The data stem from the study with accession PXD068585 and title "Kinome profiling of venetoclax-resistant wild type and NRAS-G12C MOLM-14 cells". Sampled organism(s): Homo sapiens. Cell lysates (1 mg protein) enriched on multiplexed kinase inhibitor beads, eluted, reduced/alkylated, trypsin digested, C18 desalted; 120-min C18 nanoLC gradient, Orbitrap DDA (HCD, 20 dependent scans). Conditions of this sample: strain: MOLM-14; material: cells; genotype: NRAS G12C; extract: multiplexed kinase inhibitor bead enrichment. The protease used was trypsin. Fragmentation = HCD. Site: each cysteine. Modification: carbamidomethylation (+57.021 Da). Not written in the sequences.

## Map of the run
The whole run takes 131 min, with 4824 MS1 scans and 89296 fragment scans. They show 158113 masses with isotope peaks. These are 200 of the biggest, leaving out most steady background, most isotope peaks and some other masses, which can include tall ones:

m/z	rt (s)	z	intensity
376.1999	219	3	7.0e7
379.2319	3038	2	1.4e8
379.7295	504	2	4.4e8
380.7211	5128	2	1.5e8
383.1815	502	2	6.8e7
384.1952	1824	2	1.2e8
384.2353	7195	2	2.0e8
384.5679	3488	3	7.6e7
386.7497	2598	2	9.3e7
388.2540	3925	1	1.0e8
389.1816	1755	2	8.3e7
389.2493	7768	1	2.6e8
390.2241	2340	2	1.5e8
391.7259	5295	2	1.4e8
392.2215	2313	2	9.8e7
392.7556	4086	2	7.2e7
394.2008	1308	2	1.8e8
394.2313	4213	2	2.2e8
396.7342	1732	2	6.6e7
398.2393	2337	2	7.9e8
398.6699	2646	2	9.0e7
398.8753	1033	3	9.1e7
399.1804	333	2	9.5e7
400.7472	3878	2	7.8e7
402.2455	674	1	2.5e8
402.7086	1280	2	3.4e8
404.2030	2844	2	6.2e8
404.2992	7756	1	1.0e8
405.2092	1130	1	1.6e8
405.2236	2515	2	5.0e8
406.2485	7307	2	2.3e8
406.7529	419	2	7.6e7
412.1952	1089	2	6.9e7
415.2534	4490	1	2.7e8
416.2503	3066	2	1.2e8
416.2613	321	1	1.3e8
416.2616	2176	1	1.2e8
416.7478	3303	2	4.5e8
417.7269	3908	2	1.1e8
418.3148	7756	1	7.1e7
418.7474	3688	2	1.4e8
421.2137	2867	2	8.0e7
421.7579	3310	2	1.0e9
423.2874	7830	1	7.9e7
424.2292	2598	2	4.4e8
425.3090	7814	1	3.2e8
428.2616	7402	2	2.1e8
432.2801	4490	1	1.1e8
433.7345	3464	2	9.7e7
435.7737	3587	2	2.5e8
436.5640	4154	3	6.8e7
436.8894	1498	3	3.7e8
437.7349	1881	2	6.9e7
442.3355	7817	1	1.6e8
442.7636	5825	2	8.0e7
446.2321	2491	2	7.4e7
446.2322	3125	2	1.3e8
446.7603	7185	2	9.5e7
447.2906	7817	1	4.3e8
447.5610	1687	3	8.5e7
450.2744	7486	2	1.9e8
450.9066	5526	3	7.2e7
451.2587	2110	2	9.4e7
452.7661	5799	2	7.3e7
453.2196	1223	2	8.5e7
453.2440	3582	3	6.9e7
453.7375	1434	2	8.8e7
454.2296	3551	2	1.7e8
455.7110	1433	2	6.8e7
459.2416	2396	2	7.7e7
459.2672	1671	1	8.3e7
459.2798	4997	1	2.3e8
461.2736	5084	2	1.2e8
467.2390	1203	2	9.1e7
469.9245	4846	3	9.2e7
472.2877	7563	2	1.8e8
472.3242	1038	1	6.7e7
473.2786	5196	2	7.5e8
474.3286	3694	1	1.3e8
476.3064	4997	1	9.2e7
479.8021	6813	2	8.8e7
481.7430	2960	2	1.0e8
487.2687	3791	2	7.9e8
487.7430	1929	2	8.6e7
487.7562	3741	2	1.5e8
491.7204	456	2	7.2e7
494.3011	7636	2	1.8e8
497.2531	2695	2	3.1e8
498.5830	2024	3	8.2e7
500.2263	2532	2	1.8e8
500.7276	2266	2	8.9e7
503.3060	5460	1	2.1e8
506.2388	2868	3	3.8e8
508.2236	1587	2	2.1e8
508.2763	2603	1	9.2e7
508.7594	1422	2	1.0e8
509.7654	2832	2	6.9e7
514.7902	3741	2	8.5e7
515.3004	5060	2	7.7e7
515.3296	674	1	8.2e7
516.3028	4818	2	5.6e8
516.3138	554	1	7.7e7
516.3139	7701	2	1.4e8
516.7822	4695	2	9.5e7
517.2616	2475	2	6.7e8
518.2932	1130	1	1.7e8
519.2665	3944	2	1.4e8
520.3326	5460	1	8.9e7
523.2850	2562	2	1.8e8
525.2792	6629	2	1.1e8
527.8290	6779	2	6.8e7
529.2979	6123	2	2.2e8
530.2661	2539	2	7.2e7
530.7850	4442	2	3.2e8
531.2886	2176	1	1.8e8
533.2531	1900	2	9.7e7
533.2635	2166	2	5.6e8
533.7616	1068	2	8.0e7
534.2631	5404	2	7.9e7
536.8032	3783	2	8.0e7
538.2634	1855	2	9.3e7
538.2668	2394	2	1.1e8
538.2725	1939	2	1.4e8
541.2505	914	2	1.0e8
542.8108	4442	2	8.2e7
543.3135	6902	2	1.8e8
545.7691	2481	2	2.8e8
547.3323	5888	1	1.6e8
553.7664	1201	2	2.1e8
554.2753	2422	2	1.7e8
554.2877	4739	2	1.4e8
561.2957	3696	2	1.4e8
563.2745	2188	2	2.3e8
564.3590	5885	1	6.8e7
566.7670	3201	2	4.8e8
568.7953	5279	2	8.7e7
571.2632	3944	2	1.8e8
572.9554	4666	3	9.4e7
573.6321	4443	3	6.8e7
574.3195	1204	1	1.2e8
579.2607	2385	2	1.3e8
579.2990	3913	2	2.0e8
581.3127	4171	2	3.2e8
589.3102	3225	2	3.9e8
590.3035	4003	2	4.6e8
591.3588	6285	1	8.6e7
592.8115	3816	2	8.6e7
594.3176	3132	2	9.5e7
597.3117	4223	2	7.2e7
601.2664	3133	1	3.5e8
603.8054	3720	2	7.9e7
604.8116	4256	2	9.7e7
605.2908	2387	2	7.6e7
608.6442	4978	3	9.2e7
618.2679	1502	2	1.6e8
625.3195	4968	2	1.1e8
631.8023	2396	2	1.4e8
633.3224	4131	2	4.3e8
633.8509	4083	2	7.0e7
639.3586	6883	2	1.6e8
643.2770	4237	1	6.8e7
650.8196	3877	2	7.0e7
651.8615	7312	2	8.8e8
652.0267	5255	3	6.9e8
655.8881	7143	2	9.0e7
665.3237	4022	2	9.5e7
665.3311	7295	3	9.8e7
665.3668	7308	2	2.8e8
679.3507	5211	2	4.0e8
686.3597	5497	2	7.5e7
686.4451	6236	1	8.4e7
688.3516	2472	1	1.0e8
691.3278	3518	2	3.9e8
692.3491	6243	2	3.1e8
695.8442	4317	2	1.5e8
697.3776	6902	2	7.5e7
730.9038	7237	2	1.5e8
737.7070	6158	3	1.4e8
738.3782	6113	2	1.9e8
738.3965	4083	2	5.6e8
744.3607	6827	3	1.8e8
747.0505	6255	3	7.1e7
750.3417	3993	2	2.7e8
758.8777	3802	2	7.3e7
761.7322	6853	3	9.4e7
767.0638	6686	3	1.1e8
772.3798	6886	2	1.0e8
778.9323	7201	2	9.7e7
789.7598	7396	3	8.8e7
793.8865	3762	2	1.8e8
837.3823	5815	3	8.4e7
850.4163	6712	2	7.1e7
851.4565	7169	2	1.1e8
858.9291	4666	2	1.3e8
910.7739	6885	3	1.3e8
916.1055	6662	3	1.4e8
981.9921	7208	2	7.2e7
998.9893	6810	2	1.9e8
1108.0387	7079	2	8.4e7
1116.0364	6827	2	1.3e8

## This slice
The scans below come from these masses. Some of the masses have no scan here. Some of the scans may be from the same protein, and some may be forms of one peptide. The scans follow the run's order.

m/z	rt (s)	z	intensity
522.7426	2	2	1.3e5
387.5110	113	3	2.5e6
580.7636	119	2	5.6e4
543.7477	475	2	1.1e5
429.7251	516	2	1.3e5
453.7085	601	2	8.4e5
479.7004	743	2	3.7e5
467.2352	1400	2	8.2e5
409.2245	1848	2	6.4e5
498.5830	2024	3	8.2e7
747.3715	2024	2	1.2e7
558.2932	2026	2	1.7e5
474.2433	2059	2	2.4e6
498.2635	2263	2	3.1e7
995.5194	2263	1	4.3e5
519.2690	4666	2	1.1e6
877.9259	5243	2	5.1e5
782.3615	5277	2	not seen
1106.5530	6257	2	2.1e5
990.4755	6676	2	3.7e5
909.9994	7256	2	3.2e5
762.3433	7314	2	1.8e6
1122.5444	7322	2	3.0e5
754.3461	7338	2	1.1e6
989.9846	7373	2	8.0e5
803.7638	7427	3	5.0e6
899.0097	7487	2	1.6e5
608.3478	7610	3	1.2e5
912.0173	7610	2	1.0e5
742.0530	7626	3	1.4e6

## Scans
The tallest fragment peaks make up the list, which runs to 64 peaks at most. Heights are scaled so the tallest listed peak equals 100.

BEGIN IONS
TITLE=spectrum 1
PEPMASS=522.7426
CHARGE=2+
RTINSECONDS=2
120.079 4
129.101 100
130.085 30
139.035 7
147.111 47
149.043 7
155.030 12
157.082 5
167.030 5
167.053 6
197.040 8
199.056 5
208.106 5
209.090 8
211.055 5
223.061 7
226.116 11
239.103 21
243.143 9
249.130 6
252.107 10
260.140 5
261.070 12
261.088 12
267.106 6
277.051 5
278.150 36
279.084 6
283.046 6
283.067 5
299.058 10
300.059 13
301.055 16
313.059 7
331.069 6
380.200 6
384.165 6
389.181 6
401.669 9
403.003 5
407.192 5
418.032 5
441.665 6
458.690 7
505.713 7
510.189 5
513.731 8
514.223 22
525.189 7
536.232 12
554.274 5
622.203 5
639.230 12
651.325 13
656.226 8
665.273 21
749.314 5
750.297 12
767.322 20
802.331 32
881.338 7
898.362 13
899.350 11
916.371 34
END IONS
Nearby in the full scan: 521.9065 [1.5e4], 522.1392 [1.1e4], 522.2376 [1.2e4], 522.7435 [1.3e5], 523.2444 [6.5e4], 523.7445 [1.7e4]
Peptide matches:
  KNHEEEMK: high
Protein: Keratin, type I cytoskeletal 10 (KRT10, P13645) (or a close relative), a common contaminant
Assignments: 129.101 [y1-H2O]; 130.085 [y1-NH3]; 147.111 [y1]; 226.116 [b2-NH3]; 243.143 [b2]; 252.107 [int NH]; 260.140 [y2-H2O]; 261.088 [int EM]; 267.106 [int HE]; 278.150 [y2]; 380.200 [b3]; 384.165 [b6++]; 389.181 [y3-H2O]; 401.669 [y6++]; 407.192 [y3]; 458.690 [y7++]; 510.189 [int NHEE]; 513.731 [parent-H2O++]; 514.223 [parent-NH3++]; 525.189 [int HEEE]; 536.232 [y4]; 665.273 [y5]; 749.314 [b6-H2O]; 750.297 [b6-NH3]; 767.322 [b6]; 802.331 [y6]; 881.338 [b7-NH3]; 898.362 [b7]; 899.350 [y7-NH3]; 916.371 [y7]

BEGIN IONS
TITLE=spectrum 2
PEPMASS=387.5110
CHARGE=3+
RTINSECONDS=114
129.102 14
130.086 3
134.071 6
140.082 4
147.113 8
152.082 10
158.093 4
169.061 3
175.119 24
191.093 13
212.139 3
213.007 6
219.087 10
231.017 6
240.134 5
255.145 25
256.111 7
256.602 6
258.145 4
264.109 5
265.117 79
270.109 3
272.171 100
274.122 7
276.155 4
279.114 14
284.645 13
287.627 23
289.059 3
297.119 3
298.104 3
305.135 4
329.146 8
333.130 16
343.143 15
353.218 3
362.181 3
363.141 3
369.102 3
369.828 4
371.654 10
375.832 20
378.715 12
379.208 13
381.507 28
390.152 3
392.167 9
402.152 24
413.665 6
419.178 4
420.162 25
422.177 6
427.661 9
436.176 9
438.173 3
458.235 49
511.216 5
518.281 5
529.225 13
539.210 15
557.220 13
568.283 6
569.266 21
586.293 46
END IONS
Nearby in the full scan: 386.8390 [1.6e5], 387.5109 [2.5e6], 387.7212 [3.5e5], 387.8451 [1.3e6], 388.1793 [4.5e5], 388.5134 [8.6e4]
Peptide matches:
  (ac)-HGNSHQGEPR: fairly high
Protein: Keratin, type I cytoskeletal 10 (KRT10, P13645) (or a close relative), a common contaminant
Assignments: 152.082 [a1]; 158.093 [y1-NH3]; 175.119 [y1]; 219.087 [b2-H2O]; 255.145 [y2-NH3]; 272.171 [y2]; 279.114 [b5-H2O++]; 284.645 [y5-H2O++]; 333.130 [b3-H2O]; 343.143 [b6-H2O++]; 362.181 [y6++]; 371.654 [b7-H2O++]; 381.507 [parent-H2O+++]; 420.162 [b4-H2O]; 436.176 [b8-H2O++]; 438.173 [b4]; 458.235 [y4]; 557.220 [b5-H2O]; 568.283 [y5-H2O]; 569.266 [y5-NH3]; 586.293 [y5]

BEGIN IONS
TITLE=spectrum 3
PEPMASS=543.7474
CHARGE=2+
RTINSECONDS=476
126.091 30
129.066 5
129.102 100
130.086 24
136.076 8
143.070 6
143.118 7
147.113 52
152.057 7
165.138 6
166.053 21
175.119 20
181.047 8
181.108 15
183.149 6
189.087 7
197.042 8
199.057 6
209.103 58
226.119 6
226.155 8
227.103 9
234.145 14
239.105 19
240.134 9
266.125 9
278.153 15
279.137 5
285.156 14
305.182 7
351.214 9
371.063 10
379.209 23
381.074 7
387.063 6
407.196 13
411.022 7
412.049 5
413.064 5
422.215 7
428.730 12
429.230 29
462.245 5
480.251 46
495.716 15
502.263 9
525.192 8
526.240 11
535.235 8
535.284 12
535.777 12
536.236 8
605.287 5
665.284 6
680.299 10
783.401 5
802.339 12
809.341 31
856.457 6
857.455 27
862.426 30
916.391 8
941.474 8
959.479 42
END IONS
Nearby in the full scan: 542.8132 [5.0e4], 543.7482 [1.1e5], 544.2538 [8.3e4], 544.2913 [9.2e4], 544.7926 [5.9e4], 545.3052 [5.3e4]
Compared with scan 1, this peptide measures about 42.01 Da heavier. The peaks in common include scan 1's y1, y2, y3, y4, y5, y6 and y7. Moved by the same mass: that scan's b2 to 285.156, b3 to 422.215, b6 to 809.341.
Peptide matches:
  (ac)-KNHEEEMK: fairly high
Protein: Keratin, type I cytoskeletal 10 (KRT10, P13645) (or a close relative), a common contaminant
Assignments: 129.102 [y1-H2O]; 130.086 [y1-NH3]; 143.118 [a1]; 147.113 [y1]; 278.153 [y2]; 285.156 [b2]; 407.196 [y3]; 422.215 [b3]; 525.192 [int HEEE]; 535.235 [parent-NH3++]; 536.236 [y4]; 665.284 [y5]; 680.299 [b5]; 802.339 [y6]; 809.341 [b6]; 916.391 [y7]

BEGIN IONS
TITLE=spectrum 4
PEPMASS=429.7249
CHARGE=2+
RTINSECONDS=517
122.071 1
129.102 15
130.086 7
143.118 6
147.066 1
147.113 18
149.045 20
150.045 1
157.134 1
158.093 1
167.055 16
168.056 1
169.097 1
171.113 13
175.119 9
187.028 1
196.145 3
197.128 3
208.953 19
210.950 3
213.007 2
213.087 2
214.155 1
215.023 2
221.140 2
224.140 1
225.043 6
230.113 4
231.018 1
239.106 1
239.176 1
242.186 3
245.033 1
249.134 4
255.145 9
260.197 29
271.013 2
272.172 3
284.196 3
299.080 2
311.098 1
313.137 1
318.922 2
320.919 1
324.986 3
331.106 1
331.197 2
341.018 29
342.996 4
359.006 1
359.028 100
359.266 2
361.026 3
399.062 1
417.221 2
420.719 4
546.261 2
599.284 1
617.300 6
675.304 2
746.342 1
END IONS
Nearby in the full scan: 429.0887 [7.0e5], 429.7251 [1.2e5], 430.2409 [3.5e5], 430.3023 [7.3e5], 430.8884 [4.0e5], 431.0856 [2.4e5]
Peptide matches:
  QLAEQNR: medium
Protein: Keratin, type I cytoskeletal 10 (KRT10, P13645) (or a close relative), a common contaminant, if the peptide is right
Assignments: 158.093 [y1-NH3]; 175.119 [y1]; 214.155 [a2]; 224.140 [b2-H2O]; 417.221 [y3]; 420.719 [parent-H2O++]; 546.261 [y4]; 599.284 [y5-H2O]; 617.300 [y5]

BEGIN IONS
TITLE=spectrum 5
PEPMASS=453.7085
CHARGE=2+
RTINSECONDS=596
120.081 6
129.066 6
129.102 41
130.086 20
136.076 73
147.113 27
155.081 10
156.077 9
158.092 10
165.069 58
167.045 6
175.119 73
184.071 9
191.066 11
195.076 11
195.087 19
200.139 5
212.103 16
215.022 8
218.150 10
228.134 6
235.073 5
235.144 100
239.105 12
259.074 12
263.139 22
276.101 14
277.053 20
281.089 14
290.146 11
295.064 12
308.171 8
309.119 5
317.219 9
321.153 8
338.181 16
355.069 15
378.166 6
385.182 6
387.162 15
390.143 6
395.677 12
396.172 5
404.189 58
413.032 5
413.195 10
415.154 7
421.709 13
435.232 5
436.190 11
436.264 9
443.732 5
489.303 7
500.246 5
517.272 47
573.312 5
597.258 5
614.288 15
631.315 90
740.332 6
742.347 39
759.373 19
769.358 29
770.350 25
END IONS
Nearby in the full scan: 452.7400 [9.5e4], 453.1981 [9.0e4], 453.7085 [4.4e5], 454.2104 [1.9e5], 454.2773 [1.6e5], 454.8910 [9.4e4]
Peptide matches:
  M(ox)QNLNDR: high
Protein: Keratin, type I cytoskeletal 10 (KRT10, P13645) (or a close relative), a common contaminant
Assignments: 158.092 [y1-NH3]; 175.119 [y1]; 212.103 [b2-CH4SO]; 259.074 [b2-NH3]; 276.101 [b2]; 290.146 [y2]; 387.162 [y3-NH3]; 390.143 [b3]; 404.189 [y3]; 421.709 [parent-CH4SO++]; 500.246 [y4-NH3]; 517.272 [y4]; 614.288 [y5-NH3]; 631.315 [y5]; 742.347 [y6-NH3]; 759.373 [y6]

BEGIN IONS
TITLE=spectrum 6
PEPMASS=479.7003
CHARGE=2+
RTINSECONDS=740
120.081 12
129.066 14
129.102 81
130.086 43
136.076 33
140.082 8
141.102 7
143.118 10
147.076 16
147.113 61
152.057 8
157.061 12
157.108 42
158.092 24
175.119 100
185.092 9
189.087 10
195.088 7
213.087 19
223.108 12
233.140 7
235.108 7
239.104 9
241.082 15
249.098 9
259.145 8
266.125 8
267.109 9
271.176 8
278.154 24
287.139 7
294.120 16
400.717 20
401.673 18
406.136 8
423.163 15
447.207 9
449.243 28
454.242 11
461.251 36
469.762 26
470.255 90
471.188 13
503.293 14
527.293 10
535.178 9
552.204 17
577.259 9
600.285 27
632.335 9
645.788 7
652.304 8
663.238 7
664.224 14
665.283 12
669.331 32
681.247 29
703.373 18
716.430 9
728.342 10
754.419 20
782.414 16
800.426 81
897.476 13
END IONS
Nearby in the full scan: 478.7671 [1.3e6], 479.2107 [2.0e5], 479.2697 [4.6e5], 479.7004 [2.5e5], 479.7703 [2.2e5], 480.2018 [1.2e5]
Compared with scan 3, this peptide measures about 128.09 Da lighter. Shared peaks include that scan's y1, y2 and y5. Shifted by that mass: scan 3's b2 to 157.061 (b1 here), b3 to 294.120 (b2 here), b5 to 552.204 (b4 here), b6 to 681.247 (b5 here).
Peptide matches:
  (ac)-NHEEEMK: fairly high
Protein: Keratin, type I cytoskeletal 10 (KRT10, P13645) (or a close relative), a common contaminant
Assignments: 129.066 [a1]; 129.102 [y1-H2O]; 130.086 [y1-NH3]; 147.113 [y1]; 157.061 [b1]; 266.125 [a2]; 278.154 [y2]; 294.120 [b2]; 401.673 [y6++]; 406.136 [b3-NH3]; 423.163 [b3]; 471.188 [parent-NH3++]; 535.178 [b4-NH3]; 552.204 [b4]; 663.238 [b5-H2O]; 664.224 [b5-NH3]; 665.283 [y5]; 681.247 [b5]

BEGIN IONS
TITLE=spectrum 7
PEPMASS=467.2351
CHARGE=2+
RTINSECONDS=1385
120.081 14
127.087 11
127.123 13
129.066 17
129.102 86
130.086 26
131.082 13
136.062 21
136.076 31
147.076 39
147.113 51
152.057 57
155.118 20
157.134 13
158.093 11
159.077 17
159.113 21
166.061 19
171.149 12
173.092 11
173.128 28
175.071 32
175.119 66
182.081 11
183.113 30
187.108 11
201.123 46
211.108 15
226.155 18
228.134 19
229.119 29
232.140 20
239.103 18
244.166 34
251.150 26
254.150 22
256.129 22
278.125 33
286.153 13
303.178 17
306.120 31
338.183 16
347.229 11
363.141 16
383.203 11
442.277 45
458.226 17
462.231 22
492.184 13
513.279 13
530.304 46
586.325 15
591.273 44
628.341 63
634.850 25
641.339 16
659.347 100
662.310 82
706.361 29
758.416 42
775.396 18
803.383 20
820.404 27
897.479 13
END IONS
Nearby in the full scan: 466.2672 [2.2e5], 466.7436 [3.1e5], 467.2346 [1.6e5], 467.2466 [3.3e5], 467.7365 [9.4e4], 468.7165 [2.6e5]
Peptide matches:
  ASLAETEGR: high
Protein: Keratin, type I cytoskeletal 10 (KRT10, P13645) (or a close relative), a common contaminant
Assignments: 131.082 [a2]; 158.093 [y1-NH3]; 159.077 [b2]; 175.119 [y1]; 232.140 [y2]; 244.166 [a3]; 254.150 [b3-H2O]; 458.226 [parent-H2O++]; 462.231 [y4]; 591.273 [y5]; 662.310 [y6]; 775.396 [y7]

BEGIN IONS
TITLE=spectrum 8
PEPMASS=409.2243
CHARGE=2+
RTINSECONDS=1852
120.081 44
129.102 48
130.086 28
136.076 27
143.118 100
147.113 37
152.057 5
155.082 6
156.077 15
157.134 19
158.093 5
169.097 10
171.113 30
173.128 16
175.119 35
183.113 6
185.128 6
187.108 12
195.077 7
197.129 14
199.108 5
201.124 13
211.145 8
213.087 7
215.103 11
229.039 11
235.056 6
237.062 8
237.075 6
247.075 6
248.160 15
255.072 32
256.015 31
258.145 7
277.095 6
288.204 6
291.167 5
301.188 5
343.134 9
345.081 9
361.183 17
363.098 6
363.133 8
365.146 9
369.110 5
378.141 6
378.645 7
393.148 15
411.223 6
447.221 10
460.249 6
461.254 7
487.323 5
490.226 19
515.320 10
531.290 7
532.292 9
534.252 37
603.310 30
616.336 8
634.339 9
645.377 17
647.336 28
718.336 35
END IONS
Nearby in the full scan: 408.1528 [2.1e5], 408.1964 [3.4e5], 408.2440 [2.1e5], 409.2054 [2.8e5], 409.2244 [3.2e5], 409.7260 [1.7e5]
Peptide matches:
  GLLSGNEK: fairly high
Protein: Keratin, type I cytoskeletal 10 (KRT10, P13645) (or a close relative), a common contaminant
Assignments: 129.102 [y1-H2O]; 130.086 [y1-NH3]; 143.118 [a2]; 147.113 [y1]; 171.113 [b2]; 258.145 [y2-H2O]; 447.221 [y4]; 534.252 [y5]; 647.336 [y6]

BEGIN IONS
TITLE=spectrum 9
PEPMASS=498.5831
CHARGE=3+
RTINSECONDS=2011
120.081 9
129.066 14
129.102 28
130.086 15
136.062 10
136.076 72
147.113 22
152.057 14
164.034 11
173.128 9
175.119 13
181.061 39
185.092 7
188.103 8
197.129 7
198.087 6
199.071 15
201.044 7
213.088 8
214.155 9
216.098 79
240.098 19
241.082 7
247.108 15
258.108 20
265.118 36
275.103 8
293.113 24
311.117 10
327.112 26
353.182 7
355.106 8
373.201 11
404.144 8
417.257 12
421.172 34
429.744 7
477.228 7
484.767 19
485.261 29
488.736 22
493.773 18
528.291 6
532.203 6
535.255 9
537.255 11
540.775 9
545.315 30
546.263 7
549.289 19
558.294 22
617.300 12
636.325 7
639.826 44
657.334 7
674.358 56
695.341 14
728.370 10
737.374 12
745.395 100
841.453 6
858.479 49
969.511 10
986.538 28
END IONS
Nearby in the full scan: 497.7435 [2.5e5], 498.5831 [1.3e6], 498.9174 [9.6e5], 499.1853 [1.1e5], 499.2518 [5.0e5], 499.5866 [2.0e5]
Peptide matches:
  SQYEQLAEQNRK: high
Protein: Keratin, type I cytoskeletal 10 (KRT10, P13645) (or a close relative), a common contaminant
Assignments: 129.102 [y1-H2O]; 130.086 [y1-NH3]; 136.076 [Y immonium]; 147.113 [y1]; 188.103 [a2]; 198.087 [b2-H2O]; 199.071 [b2-NH3]; 216.098 [b2]; 240.098 [int EQ-H2O]; 258.108 [int EQ]; 265.118 [int YE-CO]; 275.103 [int YE-H2O]; 293.113 [int YE]; 373.201 [y6++]; 417.257 [y3]; 421.172 [int QYE]; 429.744 [y7++]; 484.767 [y8-H2O++]; 485.261 [y8-NH3++]; 493.773 [y8++]; 528.291 [y4-NH3]; 545.315 [y4]; 549.289 [y9-H2O++]; 558.294 [y9++]; 639.826 [y10++]; 657.334 [y5-NH3]; 674.358 [y5]; 695.341 [y11-NH3++]; 728.370 [y6-NH3]; 745.395 [y6]; 841.453 [y7-NH3]; 858.479 [y7]; 969.511 [y8-NH3]; 986.538 [y8]

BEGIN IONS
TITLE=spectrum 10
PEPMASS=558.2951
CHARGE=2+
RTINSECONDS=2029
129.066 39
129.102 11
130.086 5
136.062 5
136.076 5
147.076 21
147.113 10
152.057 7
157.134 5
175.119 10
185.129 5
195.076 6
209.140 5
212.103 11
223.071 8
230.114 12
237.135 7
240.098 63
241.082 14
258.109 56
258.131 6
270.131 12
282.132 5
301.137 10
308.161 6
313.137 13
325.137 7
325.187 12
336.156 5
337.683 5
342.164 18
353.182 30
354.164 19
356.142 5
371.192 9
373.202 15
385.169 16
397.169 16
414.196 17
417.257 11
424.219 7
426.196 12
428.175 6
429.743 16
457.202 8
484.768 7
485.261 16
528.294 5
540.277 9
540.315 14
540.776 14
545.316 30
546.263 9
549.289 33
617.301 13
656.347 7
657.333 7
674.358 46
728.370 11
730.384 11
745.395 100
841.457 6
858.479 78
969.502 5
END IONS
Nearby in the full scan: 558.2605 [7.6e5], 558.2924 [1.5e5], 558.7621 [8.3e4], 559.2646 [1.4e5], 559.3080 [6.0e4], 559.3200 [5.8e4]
Relative to scan 9, the neutral mass is about 378.15 Da lighter. The two peak together, so the shorter may have broken off the longer in the ion source. Shared peaks include scan 9's y1, y3, y4, y5, y6, y6++, y7 and y7++.
Peptide matches:
  EQLAEQNRK: high
Protein: Keratin, type I cytoskeletal 10 (KRT10, P13645) (or a close relative), a common contaminant
Assignments: 129.102 [y1-H2O]; 130.086 [y1-NH3]; 147.113 [y1]; 157.134 [int LA-CO]; 185.129 [int LA]; 230.114 [a2]; 240.098 [b2-H2O]; 241.082 [b2-NH3]; 258.109 [b2]; 337.683 [y5++]; 353.182 [b3-H2O]; 354.164 [b3-NH3]; 371.192 [b3]; 373.202 [y6++]; 417.257 [y3]; 424.219 [b4-H2O]; 429.743 [y7++]; 484.768 [y8-H2O++]; 485.261 [y8-NH3++]; 528.294 [y4-NH3]; 545.316 [y4]; 549.289 [parent-H2O++]; 656.347 [y5-H2O]; 657.333 [y5-NH3]; 674.358 [y5]; 728.370 [y6-NH3]; 745.395 [y6]; 841.457 [y7-NH3]; 858.479 [y7]

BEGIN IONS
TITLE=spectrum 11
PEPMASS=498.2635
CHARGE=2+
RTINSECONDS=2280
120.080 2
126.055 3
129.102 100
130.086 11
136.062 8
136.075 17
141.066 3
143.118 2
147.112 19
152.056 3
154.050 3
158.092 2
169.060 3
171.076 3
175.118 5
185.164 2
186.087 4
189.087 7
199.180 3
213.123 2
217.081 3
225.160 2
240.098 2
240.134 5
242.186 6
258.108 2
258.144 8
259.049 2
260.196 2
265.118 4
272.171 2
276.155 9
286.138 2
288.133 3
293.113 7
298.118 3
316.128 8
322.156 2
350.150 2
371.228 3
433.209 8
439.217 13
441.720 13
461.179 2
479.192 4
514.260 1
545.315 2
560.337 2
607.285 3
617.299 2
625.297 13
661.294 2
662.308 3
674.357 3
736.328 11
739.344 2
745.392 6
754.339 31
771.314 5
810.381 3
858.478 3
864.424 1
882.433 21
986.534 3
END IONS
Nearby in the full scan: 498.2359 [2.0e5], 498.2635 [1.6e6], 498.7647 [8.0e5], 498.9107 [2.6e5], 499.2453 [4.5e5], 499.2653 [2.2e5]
Peptide matches:
  IKEWYEK: high
Protein: Keratin, type I cytoskeletal 10 (KRT10, P13645) (or a close relative), a common contaminant
Assignments: 129.102 [y1-H2O]; 130.086 [y1-NH3]; 136.075 [Y immonium]; 147.112 [y1]; 225.160 [b2-NH3]; 242.186 [b2]; 258.144 [y2-H2O]; 265.118 [int YE-CO]; 276.155 [y2]; 288.133 [int EW-CO]; 293.113 [int YE]; 298.118 [int EW-H2O]; 316.128 [int EW]; 322.156 [int WY-CO]; 350.150 [int WY]; 371.228 [b3]; 433.209 [y6-NH3++]; 439.217 [y3]; 441.720 [y6++]; 461.179 [int EWY-H2O]; 479.192 [int EWY]; 607.285 [y4-H2O]; 625.297 [y4]; 736.328 [y5-H2O]; 754.339 [y5]; 864.424 [y6-H2O]; 882.433 [y6]

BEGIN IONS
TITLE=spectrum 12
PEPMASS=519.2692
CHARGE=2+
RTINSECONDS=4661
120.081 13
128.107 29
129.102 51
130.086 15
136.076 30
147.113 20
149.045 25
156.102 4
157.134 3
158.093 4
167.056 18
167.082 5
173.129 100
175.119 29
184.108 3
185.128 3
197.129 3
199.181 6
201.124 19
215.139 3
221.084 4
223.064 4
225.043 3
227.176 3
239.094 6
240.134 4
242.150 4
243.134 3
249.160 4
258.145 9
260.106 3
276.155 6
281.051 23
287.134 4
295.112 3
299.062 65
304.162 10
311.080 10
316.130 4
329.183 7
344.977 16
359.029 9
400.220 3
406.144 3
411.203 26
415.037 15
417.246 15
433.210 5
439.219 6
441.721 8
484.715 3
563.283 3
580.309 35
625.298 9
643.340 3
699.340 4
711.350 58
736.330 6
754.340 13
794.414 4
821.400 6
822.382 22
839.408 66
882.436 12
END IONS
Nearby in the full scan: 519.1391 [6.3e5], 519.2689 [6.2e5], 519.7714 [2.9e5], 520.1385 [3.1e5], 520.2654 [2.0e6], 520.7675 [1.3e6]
Compared with scan 11, the neutral mass is about 42.01 Da heavier. The peaks in common include scan 11's y1, y2, y3, y4, y5, y6 and y6++.
Peptide matches:
  (ac)-IKEWYEK: fairly high
Protein: Keratin, type I cytoskeletal 10 (KRT10, P13645) (or a close relative), a common contaminant
Assignments: 128.107 [a1]; 129.102 [y1-H2O]; 130.086 [y1-NH3]; 136.076 [Y immonium]; 147.113 [y1]; 156.102 [b1]; 258.145 [y2-H2O]; 276.155 [y2]; 433.210 [y6-NH3++]; 439.219 [y3]; 441.721 [y6++]; 625.298 [y4]; 736.330 [y5-H2O]; 754.340 [y5]; 882.436 [y6]

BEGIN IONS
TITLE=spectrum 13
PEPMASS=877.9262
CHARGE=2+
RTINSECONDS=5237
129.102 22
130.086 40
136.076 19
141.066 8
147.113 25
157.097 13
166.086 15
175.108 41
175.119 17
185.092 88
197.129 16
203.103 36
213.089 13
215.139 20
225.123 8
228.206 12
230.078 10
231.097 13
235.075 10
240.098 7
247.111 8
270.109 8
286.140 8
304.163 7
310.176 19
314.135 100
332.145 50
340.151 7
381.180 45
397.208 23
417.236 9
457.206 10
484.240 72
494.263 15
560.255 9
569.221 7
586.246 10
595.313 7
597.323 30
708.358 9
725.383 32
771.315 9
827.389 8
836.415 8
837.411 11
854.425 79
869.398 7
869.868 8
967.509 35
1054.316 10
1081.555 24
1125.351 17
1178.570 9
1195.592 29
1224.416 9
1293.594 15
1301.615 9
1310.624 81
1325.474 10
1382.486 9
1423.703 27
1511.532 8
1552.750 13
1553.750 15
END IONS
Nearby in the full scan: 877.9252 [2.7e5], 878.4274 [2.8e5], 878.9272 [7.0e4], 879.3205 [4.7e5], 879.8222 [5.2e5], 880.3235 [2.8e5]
Peptide matches:
  TTEIDNNIEQISSYK: high
Protein: Keratin, type I cytoskeletal 10 (KRT10, P13645) (or a close relative), a common contaminant
Assignments: 129.102 [y1-H2O]; 130.086 [y1-NH3]; 136.076 [Y immonium]; 147.113 [y1]; 175.108 [a2]; 185.092 [b2-H2O]; 203.103 [b2]; 213.089 [int TE-H2O]; 230.078 [int DN]; 231.097 [int TE]; 310.176 [y2]; 314.135 [b3-H2O]; 332.145 [b3]; 397.208 [y3]; 457.206 [int IDNN]; 484.240 [y4]; 560.255 [b5]; 597.323 [y5]; 708.358 [y6-NH3]; 725.383 [y6]; 771.315 [b7-NH3]; 836.415 [y7-H2O]; 854.425 [y7]; 967.509 [y8]; 1081.555 [y9]; 1178.570 [y10-NH3]; 1195.592 [y10]; 1293.594 [y11-NH3]; 1310.624 [y11]; 1423.703 [y12]; 1552.750 [y13]; 1553.750 [y13 isotope]

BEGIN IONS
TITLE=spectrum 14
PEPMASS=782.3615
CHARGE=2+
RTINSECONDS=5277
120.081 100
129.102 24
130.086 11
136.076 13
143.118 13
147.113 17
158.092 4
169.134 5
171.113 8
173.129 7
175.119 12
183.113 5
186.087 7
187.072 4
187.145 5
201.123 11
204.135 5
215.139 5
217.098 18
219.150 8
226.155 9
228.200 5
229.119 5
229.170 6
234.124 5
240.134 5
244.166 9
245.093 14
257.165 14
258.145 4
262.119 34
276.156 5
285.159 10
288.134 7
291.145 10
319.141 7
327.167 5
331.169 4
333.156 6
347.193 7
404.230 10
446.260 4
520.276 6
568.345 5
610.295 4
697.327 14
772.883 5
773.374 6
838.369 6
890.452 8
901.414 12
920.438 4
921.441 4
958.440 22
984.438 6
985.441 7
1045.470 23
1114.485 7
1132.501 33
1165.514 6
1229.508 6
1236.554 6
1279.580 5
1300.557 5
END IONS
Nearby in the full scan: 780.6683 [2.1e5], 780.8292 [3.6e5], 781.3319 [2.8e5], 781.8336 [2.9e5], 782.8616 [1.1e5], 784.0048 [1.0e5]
Peptide matches:
  LGGGFSSGGFSGGSFSR: high
Protein: Keratin, type I cytoskeletal 10 (KRT10, P13645) (or a close relative), a common contaminant
Assignments: 120.081 [F immonium]; 143.118 [a2]; 158.092 [y1-NH3]; 171.113 [b2]; 175.119 [y1]; 262.119 [int GGF]; 285.159 [b4]; 319.141 [int GGGF]; 610.295 [y6]; 697.327 [y7]; 901.414 [y9]; 958.440 [y10]; 1045.470 [y11]; 1114.485 [y12-H2O]; 1132.501 [y12]; 1279.580 [y13]

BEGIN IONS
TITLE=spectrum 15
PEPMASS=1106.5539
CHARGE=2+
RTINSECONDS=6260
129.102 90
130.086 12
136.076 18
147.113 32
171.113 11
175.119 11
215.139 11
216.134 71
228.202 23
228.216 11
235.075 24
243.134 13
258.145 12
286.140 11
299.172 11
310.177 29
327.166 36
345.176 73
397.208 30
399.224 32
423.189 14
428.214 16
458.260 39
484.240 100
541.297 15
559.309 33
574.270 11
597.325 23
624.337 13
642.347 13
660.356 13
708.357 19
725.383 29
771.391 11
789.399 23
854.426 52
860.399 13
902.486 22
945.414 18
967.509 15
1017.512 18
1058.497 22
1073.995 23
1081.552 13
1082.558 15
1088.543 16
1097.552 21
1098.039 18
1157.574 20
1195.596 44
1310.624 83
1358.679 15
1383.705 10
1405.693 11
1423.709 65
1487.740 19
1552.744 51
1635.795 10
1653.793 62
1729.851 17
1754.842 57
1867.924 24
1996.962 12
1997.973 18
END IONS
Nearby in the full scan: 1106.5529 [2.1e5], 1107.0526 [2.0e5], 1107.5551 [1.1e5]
Compared with scan 13, the neutral mass is about 457.26 Da heavier. The peaks in common include that scan's y6, y7, y8, y9, y10, y11, y12 and y13. Shifted by that mass: that scan's b2 to 660.356 (b6 here), b3 to 789.399 (b7 here), b5 to 1017.512 (b9 here).
Peptide matches:
  SKELTTEIDNNIEQISSYK: high
Protein: Keratin, type I cytoskeletal 10 (KRT10, P13645) (or a close relative), a common contaminant
Assignments: 129.102 [y1-H2O]; 130.086 [y1-NH3]; 136.076 [Y immonium]; 147.113 [y1]; 215.139 [int LT]; 216.134 [b2]; 243.134 [int EL]; 258.145 [int KE]; 310.177 [y2]; 327.166 [b3-H2O]; 345.176 [b3]; 397.208 [y3]; 458.260 [b4]; 484.240 [y4]; 541.297 [b5-H2O]; 559.309 [b5]; 597.325 [y5]; 642.347 [b6-H2O]; 660.356 [b6]; 708.357 [y6-NH3]; 725.383 [y6]; 771.391 [b7-H2O]; 789.399 [b7]; 854.426 [y7]; 902.486 [b8]; 967.509 [y8]; 1017.512 [b9]; 1081.552 [y9]; 1082.558 [y9 isotope]; 1097.552 [parent-H2O++]; 1098.039 [parent-NH3++]; 1195.596 [y10]; 1310.624 [y11]; 1358.679 [b12]; 1405.693 [y12-H2O]; 1423.709 [y12]; 1552.744 [y13]; 1635.795 [y14-H2O]; 1653.793 [y14]; 1754.842 [y15]; 1867.924 [y16]; 1996.962 [y17]; 1997.973 [y17 isotope]

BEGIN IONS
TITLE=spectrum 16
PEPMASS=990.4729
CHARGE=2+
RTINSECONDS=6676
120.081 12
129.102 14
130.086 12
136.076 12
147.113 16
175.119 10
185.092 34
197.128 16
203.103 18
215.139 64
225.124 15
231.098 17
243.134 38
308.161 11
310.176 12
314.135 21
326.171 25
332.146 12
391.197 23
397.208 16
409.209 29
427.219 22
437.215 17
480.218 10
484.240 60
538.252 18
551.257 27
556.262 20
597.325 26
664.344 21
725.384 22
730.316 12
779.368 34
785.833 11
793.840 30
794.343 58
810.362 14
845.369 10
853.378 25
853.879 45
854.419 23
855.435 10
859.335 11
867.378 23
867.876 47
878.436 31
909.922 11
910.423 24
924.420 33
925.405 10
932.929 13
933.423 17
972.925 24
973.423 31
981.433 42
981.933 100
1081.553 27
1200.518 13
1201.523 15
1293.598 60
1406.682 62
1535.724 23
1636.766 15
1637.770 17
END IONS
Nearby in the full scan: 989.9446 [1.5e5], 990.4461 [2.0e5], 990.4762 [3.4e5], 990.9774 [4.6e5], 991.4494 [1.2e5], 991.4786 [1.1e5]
Relative to scan 13, the neutral mass is about 225.09 Da heavier. Recurring here: scan 13's y1, y2, y3, y4, y5, y6, y7 and y9. Moved by the same mass: that scan's y11 to 1535.724 (y13 here).
Peptide matches:
  ELTTEIDN(-nh3)NIEQISSYK: medium
Protein: Keratin, type I cytoskeletal 10 (KRT10, P13645) (or a close relative), a common contaminant, if the peptide is right
Assignments: 129.102 [y1-H2O]; 130.086 [y1-NH3]; 136.076 [Y immonium]; 147.113 [y1]; 215.139 [a2]; 225.124 [b2-H2O]; 243.134 [b2]; 310.176 [y2]; 314.135 [int TTE-H2O]; 326.171 [b3-H2O]; 332.146 [int TTE]; 397.208 [y3]; 427.219 [b4-H2O]; 484.240 [y4]; 556.262 [b5-H2O]; 597.325 [y5]; 725.384 [y6]; 854.419 [y7]; 1081.553 [y9]; 1293.598 [y11]; 1406.682 [y12]; 1535.724 [y13]; 1636.766 [y14]; 1637.770 [y14 isotope]

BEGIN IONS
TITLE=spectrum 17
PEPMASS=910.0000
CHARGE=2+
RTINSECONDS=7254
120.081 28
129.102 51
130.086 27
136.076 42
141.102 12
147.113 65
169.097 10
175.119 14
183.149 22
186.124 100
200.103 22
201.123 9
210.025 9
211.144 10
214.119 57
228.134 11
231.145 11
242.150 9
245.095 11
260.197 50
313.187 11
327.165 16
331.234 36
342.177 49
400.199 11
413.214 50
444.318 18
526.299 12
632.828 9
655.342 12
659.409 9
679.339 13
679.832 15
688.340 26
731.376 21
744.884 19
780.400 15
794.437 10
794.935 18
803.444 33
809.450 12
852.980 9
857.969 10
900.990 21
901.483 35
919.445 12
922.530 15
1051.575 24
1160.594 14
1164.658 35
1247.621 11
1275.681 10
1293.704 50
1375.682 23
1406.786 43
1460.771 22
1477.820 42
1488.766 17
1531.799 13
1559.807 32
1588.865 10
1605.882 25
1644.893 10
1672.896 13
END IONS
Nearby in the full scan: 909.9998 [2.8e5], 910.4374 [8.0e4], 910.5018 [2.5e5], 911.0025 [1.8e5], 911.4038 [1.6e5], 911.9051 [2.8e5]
Peptide matches: no peptide assigned

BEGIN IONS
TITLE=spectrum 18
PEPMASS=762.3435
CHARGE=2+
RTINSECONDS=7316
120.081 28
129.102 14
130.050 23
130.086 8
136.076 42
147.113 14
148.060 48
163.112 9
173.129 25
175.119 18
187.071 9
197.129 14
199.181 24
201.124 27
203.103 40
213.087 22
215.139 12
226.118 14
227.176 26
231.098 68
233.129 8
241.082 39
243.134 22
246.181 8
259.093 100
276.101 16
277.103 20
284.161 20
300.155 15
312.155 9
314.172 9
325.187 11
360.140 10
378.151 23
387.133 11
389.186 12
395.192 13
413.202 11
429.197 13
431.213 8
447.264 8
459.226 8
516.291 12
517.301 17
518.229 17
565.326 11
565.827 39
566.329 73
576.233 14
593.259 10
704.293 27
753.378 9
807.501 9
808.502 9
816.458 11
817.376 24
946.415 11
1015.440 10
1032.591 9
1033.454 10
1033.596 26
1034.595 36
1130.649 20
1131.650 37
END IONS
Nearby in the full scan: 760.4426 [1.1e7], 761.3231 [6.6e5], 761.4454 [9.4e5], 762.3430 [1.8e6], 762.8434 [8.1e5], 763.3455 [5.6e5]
Peptide matches:
  ADLEM(ox)QIESLTEE: high
Protein: Keratin, type I cytoskeletal 10 (KRT10, P13645) (or a close relative), a common contaminant
Assignments: 130.050 [y1-H2O]; 148.060 [y1]; 187.071 [b2]; 259.093 [y2-H2O]; 277.103 [y2]; 300.155 [b3]; 360.140 [y3-H2O]; 378.151 [y3]; 389.186 [int M(ox)QI]; 429.197 [b4]; 431.213 [int ESLT]; 518.229 [int LEM(ox)Q]; 576.233 [b5]; 704.293 [b6]; 753.378 [b7-CH4SO]; 817.376 [b7]; 946.415 [b8]; 1015.440 [b9-H2O]; 1033.454 [b9]

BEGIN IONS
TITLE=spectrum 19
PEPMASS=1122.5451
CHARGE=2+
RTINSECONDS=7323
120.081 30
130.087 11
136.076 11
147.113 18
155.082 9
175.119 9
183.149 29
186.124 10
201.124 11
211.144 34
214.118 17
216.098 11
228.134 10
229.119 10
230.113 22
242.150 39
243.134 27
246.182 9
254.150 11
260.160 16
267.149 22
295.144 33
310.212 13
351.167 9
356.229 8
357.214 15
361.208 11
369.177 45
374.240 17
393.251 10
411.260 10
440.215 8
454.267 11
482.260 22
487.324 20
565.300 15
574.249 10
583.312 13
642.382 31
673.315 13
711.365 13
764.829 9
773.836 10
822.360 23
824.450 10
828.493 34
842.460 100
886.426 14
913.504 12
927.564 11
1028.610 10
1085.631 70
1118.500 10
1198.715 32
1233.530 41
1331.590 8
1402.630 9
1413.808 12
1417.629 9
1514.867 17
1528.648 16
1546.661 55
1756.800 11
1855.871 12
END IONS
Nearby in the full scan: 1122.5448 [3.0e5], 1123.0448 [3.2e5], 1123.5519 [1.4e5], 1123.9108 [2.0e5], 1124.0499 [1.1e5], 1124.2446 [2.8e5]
Peptide matches:
  NVSTGDVNVEMNAAPGVDLTQL: fairly high
Protein: Keratin, type I cytoskeletal 10 (KRT10, P13645) (or a close relative), a common contaminant
Assignments: 186.124 [a2]; 214.118 [b2]; 242.150 [y2-H2O]; 243.134 [y2-NH3]; 254.150 [int PGV]; 260.160 [y2]; 361.208 [y3]; 369.177 [int PGVD]; 482.260 [int PGVDL]; 574.249 [b6]; 583.312 [int PGVDLT]; 673.315 [b7]; 824.450 [y8-H2O]; 842.460 [y8]; 886.426 [b9]; 913.504 [y9]; 1331.590 [b13]; 1402.630 [b14]

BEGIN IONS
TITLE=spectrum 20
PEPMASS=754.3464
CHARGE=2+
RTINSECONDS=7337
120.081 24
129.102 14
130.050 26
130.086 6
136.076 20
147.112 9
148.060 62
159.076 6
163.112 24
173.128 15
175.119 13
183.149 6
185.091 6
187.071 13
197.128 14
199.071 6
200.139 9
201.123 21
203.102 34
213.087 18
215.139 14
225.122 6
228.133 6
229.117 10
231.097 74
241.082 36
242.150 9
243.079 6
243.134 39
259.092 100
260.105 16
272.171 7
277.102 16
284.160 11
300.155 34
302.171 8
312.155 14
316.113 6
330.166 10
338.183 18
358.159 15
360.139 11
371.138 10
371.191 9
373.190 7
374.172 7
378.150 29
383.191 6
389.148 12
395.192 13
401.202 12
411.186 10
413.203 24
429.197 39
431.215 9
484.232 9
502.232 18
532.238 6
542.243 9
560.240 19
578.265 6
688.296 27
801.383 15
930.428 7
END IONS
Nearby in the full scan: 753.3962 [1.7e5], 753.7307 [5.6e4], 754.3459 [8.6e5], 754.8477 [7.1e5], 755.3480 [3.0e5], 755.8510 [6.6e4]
Compared with scan 18, the neutral mass is about 15.99 Da lighter. The peaks in common include that scan's b2, b3, b4, y1, y2 and y3. Shifted by that mass: that scan's b5 to 560.240, b6 to 688.296, b7 to 801.383, b8 to 930.428.
Peptide matches:
  ADLEMQIESLTEE: high
Protein: Keratin, type I cytoskeletal 10 (KRT10, P13645) (or a close relative), a common contaminant
Assignments: 130.050 [y1-H2O]; 148.060 [y1]; 159.076 [a2]; 187.071 [b2]; 259.092 [y2-H2O]; 277.102 [y2]; 284.160 [int SLT-H2O]; 300.155 [b3]; 302.171 [int SLT]; 312.155 [int IES-H2O]; 330.166 [int IES]; 358.159 [int DLE]; 360.139 [y3-H2O]; 371.138 [int EMQ-H2O]; 371.191 [int QIE]; 373.190 [int MQI]; 374.172 [int LEM]; 378.150 [y3]; 389.148 [int EMQ]; 401.202 [a4]; 411.186 [b4-H2O]; 429.197 [b4]; 431.215 [int ESLT]; 502.232 [int LEMQ]; 560.240 [b5]; 578.265 [y5]; 688.296 [b6]; 801.383 [b7]; 930.428 [b8]

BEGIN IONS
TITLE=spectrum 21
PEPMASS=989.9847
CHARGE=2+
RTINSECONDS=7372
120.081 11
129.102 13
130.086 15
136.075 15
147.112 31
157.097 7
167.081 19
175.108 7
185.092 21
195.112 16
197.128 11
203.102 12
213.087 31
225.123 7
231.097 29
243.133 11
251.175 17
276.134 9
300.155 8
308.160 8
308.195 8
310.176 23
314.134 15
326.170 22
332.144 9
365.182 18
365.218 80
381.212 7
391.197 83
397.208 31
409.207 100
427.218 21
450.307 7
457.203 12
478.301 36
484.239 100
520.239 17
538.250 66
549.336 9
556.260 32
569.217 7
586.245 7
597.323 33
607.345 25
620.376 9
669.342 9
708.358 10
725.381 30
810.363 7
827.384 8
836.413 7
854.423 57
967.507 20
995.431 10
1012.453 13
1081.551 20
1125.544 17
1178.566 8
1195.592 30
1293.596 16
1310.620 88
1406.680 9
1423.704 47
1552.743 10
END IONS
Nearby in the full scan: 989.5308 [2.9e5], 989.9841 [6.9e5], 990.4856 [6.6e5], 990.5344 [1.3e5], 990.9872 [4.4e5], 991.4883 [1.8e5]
Against scan 13, this peptide measures about 224.12 Da heavier. The peaks in common include scan 13's y6, y7, y8, y9, y10, y11, y12 and y13. Moved by the same mass: that scan's b2 to 427.218 (b4 here), b3 to 556.260 (b5 here).
Peptide matches:
  ELT(-h2o)TEIDNNIEQISSYK: fairly high
Protein: Keratin, type I cytoskeletal 10 (KRT10, P13645) (or a close relative), a common contaminant
Assignments: 129.102 [y1-H2O]; 130.086 [y1-NH3]; 136.075 [Y immonium]; 147.112 [y1]; 157.097 [int T(-h2o)T-CO]; 167.081 [int T(-h2o)T-H2O]; 185.092 [int T(-h2o)T]; 197.128 [int LT(-h2o)]; 203.102 [int TE-CO]; 213.087 [int TE-H2O]; 225.123 [b2-H2O]; 231.097 [int TE]; 243.133 [b2]; 308.160 [b3-H2O]; 310.176 [y2]; 314.134 [int T(-h2o)TE]; 326.170 [b3]; 397.208 [y3]; 409.207 [b4-H2O]; 427.218 [b4]; 457.203 [int IDNN]; 484.239 [y4]; 538.250 [b5-H2O]; 556.260 [b5]; 597.323 [y5]; 669.342 [b6]; 708.358 [y6-NH3]; 725.381 [y6]; 836.413 [y7-H2O]; 854.423 [y7]; 967.507 [y8]; 995.431 [b9-NH3]; 1012.453 [b9]; 1081.551 [y9]; 1125.544 [b10]; 1178.566 [y10-NH3]; 1195.592 [y10]; 1293.596 [y11-NH3]; 1310.620 [y11]; 1406.680 [y12-NH3]; 1423.704 [y12]; 1552.743 [y13]

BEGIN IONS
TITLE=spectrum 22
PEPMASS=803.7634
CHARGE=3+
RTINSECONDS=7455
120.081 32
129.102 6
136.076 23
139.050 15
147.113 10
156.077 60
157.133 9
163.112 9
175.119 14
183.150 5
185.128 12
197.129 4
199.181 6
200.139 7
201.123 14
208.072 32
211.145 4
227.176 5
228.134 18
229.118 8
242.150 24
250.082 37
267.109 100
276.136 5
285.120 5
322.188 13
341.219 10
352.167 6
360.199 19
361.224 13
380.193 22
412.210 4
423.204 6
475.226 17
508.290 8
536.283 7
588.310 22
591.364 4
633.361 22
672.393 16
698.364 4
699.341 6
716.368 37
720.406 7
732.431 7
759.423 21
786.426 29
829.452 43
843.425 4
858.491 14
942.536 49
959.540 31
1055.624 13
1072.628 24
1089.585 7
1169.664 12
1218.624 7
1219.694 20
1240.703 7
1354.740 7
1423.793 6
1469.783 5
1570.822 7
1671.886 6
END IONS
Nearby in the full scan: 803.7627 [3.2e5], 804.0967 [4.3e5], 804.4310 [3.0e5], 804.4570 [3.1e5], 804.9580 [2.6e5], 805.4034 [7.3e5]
Peptide matches:
  (ac)-NQILNLTTDNANILLQIDNAR: medium
Protein: Keratin, type I cytoskeletal 10 (KRT10, P13645) (or a close relative), a common contaminant, if the peptide is right
Assignments: 175.119 [y1]; 267.109 [b2-H2O]; 285.120 [b2]; 341.219 [int ILN]; 360.199 [y3]; 380.193 [b3-H2O]; 475.226 [y4]; 588.310 [y5]; 698.364 [y6-H2O]; 699.341 [y6-NH3]; 716.368 [y6]; 720.406 [b6-H2O]; 829.452 [y7]; 942.536 [y8]; 1055.624 [y9]; 1169.664 [y10]; 1240.703 [y11]; 1354.740 [y12]; 1469.783 [y13]; 1570.822 [y14]

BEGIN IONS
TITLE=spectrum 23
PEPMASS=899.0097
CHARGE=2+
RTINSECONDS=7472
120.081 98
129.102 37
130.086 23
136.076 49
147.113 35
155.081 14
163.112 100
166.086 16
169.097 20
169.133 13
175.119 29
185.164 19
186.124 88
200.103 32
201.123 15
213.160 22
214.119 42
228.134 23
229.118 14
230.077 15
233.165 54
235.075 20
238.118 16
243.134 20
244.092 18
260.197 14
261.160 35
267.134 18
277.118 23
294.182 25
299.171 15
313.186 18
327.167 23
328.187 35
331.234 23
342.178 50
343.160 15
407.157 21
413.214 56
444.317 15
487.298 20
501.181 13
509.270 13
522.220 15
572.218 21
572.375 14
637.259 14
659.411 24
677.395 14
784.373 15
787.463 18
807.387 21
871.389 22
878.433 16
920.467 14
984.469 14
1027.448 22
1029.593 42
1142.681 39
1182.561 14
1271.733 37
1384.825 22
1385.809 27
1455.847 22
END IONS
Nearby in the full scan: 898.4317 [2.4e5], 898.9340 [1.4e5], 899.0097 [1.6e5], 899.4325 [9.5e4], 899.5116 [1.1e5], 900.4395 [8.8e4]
Peptide matches:
  NVQALEIELQSQLALK: high
Protein: Keratin, type I cytoskeletal 10 (KRT10, P13645) (or a close relative), a common contaminant
Assignments: 129.102 [y1-H2O]; 130.086 [y1-NH3]; 147.113 [y1]; 186.124 [a2]; 214.119 [b2]; 260.197 [y2]; 299.171 [int VQA]; 313.186 [int QAL]; 331.234 [y3]; 342.178 [b3]; 413.214 [b4]; 444.317 [y4]; 509.270 [b5-NH3]; 572.375 [y5]; 659.411 [y6]; 787.463 [y7]; 1029.593 [y9]; 1142.681 [y10]; 1271.733 [y11]; 1455.847 [y13]

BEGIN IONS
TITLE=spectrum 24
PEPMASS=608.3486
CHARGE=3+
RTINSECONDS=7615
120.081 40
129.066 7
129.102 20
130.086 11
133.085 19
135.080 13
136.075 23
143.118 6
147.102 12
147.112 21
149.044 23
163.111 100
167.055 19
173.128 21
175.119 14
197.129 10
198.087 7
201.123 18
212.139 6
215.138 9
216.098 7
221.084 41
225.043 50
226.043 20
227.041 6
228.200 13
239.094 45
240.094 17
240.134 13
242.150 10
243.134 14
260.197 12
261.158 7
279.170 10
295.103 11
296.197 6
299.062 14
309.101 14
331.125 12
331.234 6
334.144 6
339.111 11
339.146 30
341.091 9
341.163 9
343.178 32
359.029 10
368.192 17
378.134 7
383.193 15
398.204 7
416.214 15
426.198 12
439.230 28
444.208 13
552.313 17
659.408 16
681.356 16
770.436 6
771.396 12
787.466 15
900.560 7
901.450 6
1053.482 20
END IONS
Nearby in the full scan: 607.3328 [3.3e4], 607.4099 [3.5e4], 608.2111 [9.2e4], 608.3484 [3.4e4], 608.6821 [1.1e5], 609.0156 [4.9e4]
Compared with scan 23, the neutral mass is about 26.02 Da heavier. Recurring here: scan 23's y1, y2, y3, y6 and y7. Shifted by that mass: that scan's b2 to 240.134, b3 to 368.192, b4 to 439.230.
Peptide matches:
  (+26)-NVQALEIELQSQLALK: fairly high
Protein: Keratin, type I cytoskeletal 10 (KRT10, P13645) (or a close relative), a common contaminant
Assignments: 129.102 [y1-H2O]; 130.086 [y1-NH3]; 147.112 [y1]; 212.139 [a2]; 240.134 [b2]; 260.197 [y2]; 331.234 [y3]; 368.192 [b3]; 439.230 [b4]; 552.313 [b5]; 659.408 [y6]; 681.356 [b6]; 770.436 [y7-NH3]; 787.466 [y7]

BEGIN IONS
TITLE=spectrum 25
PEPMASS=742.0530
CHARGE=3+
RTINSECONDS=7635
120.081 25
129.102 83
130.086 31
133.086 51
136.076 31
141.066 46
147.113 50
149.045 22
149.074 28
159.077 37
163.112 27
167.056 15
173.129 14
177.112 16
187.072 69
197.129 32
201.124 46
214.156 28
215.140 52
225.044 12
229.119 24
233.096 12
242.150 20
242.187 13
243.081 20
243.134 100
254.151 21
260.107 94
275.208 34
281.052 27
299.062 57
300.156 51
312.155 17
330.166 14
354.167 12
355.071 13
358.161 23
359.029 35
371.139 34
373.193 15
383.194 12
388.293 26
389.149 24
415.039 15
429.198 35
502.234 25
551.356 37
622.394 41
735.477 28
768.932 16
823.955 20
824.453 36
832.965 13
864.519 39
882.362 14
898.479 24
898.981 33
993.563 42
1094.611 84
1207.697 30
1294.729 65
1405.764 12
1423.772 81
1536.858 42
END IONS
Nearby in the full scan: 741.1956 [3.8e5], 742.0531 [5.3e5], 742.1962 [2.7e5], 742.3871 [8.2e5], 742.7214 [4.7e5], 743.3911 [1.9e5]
Compared with scan 20, this peptide measures about 716.46 Da heavier. Recurring here: that scan's b2, b3 and b4. Shifted by that mass: that scan's y1 to 864.519 (y7 here), y2 to 993.563 (y8 here), y3 to 1094.611 (y9 here), y5 to 1294.729 (y11 here).
Peptide matches:
  ADLEMQIESLTEELAYLKK: high
Protein: Keratin, type I cytoskeletal 10 (KRT10, P13645) (or a close relative), a common contaminant
Assignments: 129.102 [y1-H2O]; 130.086 [y1-NH3]; 136.076 [Y immonium]; 147.113 [y1]; 159.077 [a2]; 173.129 [int SL-CO]; 187.072 [b2]; 197.129 [int LT-H2O]; 201.124 [int SL]; 214.156 [int QI-CO]; 215.140 [int LT]; 229.119 [int DL]; 242.150 [int QI]; 242.187 [int LK]; 243.134 [int LE]; 260.107 [int MQ]; 275.208 [y2]; 300.156 [b3]; 312.155 [int IES-H2O]; 330.166 [int IES]; 358.161 [int DLE]; 371.139 [int EMQ-H2O]; 373.193 [int MQI]; 388.293 [y3]; 389.149 [int EMQ]; 429.198 [b4]; 502.234 [int LEMQ]; 551.356 [y4]; 622.394 [y5]; 735.477 [y6]; 768.932 [y13++]; 823.955 [y14-H2O++]; 824.453 [y14-NH3++]; 832.965 [y14++]; 864.519 [y7]; 898.479 [y15++]; 898.981 [y15++ isotope]; 993.563 [y8]; 1094.611 [y9]; 1207.697 [y10]; 1294.729 [y11]; 1405.764 [y12-H2O]; 1423.772 [y12]; 1536.858 [y13]

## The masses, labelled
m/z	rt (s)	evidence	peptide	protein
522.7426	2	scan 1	KNHEEEMK	KRT10 (or a close relative), a contaminant
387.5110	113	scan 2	(ac)-HGNSHQGEPR	KRT10 (or a close relative), a contaminant
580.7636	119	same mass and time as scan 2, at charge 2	(ac)-HGNSHQGEPR	KRT10 (or a close relative), a contaminant
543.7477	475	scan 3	(ac)-KNHEEEMK	KRT10 (or a close relative), a contaminant
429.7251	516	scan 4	QLAEQNR (uncertain)	KRT10 (or a close relative), a contaminant, if the peptide is right
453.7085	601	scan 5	M(ox)QNLNDR	KRT10 (or a close relative), a contaminant
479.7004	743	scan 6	(ac)-NHEEEMK	KRT10 (or a close relative), a contaminant
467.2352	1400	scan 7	ASLAETEGR	KRT10 (or a close relative), a contaminant
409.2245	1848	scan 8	GLLSGNEK	KRT10 (or a close relative), a contaminant
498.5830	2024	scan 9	SQYEQLAEQNRK	KRT10 (or a close relative), a contaminant
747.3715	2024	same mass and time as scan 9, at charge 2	SQYEQLAEQNRK	KRT10 (or a close relative), a contaminant
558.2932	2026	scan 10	EQLAEQNRK	KRT10 (or a close relative), a contaminant
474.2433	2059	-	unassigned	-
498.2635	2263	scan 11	IKEWYEK	KRT10 (or a close relative), a contaminant
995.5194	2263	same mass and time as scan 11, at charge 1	IKEWYEK	KRT10 (or a close relative), a contaminant
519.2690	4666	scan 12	(ac)-IKEWYEK	KRT10 (or a close relative), a contaminant
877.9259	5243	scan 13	TTEIDNNIEQISSYK	KRT10 (or a close relative), a contaminant
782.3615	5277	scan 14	LGGGFSSGGFSGGSFSR	KRT10 (or a close relative), a contaminant
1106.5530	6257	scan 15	SKELTTEIDNNIEQISSYK	KRT10 (or a close relative), a contaminant
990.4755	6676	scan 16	ELTTEIDN(-nh3)NIEQISSYK (uncertain)	KRT10 (or a close relative), a contaminant, if the peptide is right
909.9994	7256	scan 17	unassigned	-
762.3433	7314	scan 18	ADLEM(ox)QIESLTEE	KRT10 (or a close relative), a contaminant
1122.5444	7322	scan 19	NVSTGDVNVEMNAAPGVDLTQL	KRT10 (or a close relative), a contaminant
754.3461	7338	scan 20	ADLEMQIESLTEE	KRT10 (or a close relative), a contaminant
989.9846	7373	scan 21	ELT(-h2o)TEIDNNIEQISSYK	KRT10 (or a close relative), a contaminant
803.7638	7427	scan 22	(ac)-NQILNLTTDNANILLQIDNAR (uncertain)	KRT10 (or a close relative), a contaminant, if the peptide is right
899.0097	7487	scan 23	NVQALEIELQSQLALK	KRT10 (or a close relative), a contaminant
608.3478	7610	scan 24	(+26)-NVQALEIELQSQLALK	KRT10 (or a close relative), a contaminant
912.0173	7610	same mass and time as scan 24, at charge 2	(+26)-NVQALEIELQSQLALK	KRT10 (or a close relative), a contaminant
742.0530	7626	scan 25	ADLEMQIESLTEELAYLKK	KRT10 (or a close relative), a contaminant

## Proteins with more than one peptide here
- Scans 1, 2, 3, 5, 6, 7, 8, 9, 10, 11, 12, 13, 14, 15, 18, 19, 20, 21, 23, 24 and 25: 17 peptides of Keratin, type I cytoskeletal 10 (KRT10, P13645), a common contaminant. These scans cover residues 43-59, 140-147, 150-156, 178-194, 267-292, 296-317, 323-334, 344-362, 371-386 and 391-399 of its 584 residues. 4 of the peptides could also come from a close relative. Scans 4, 16 and 22 may belong here too.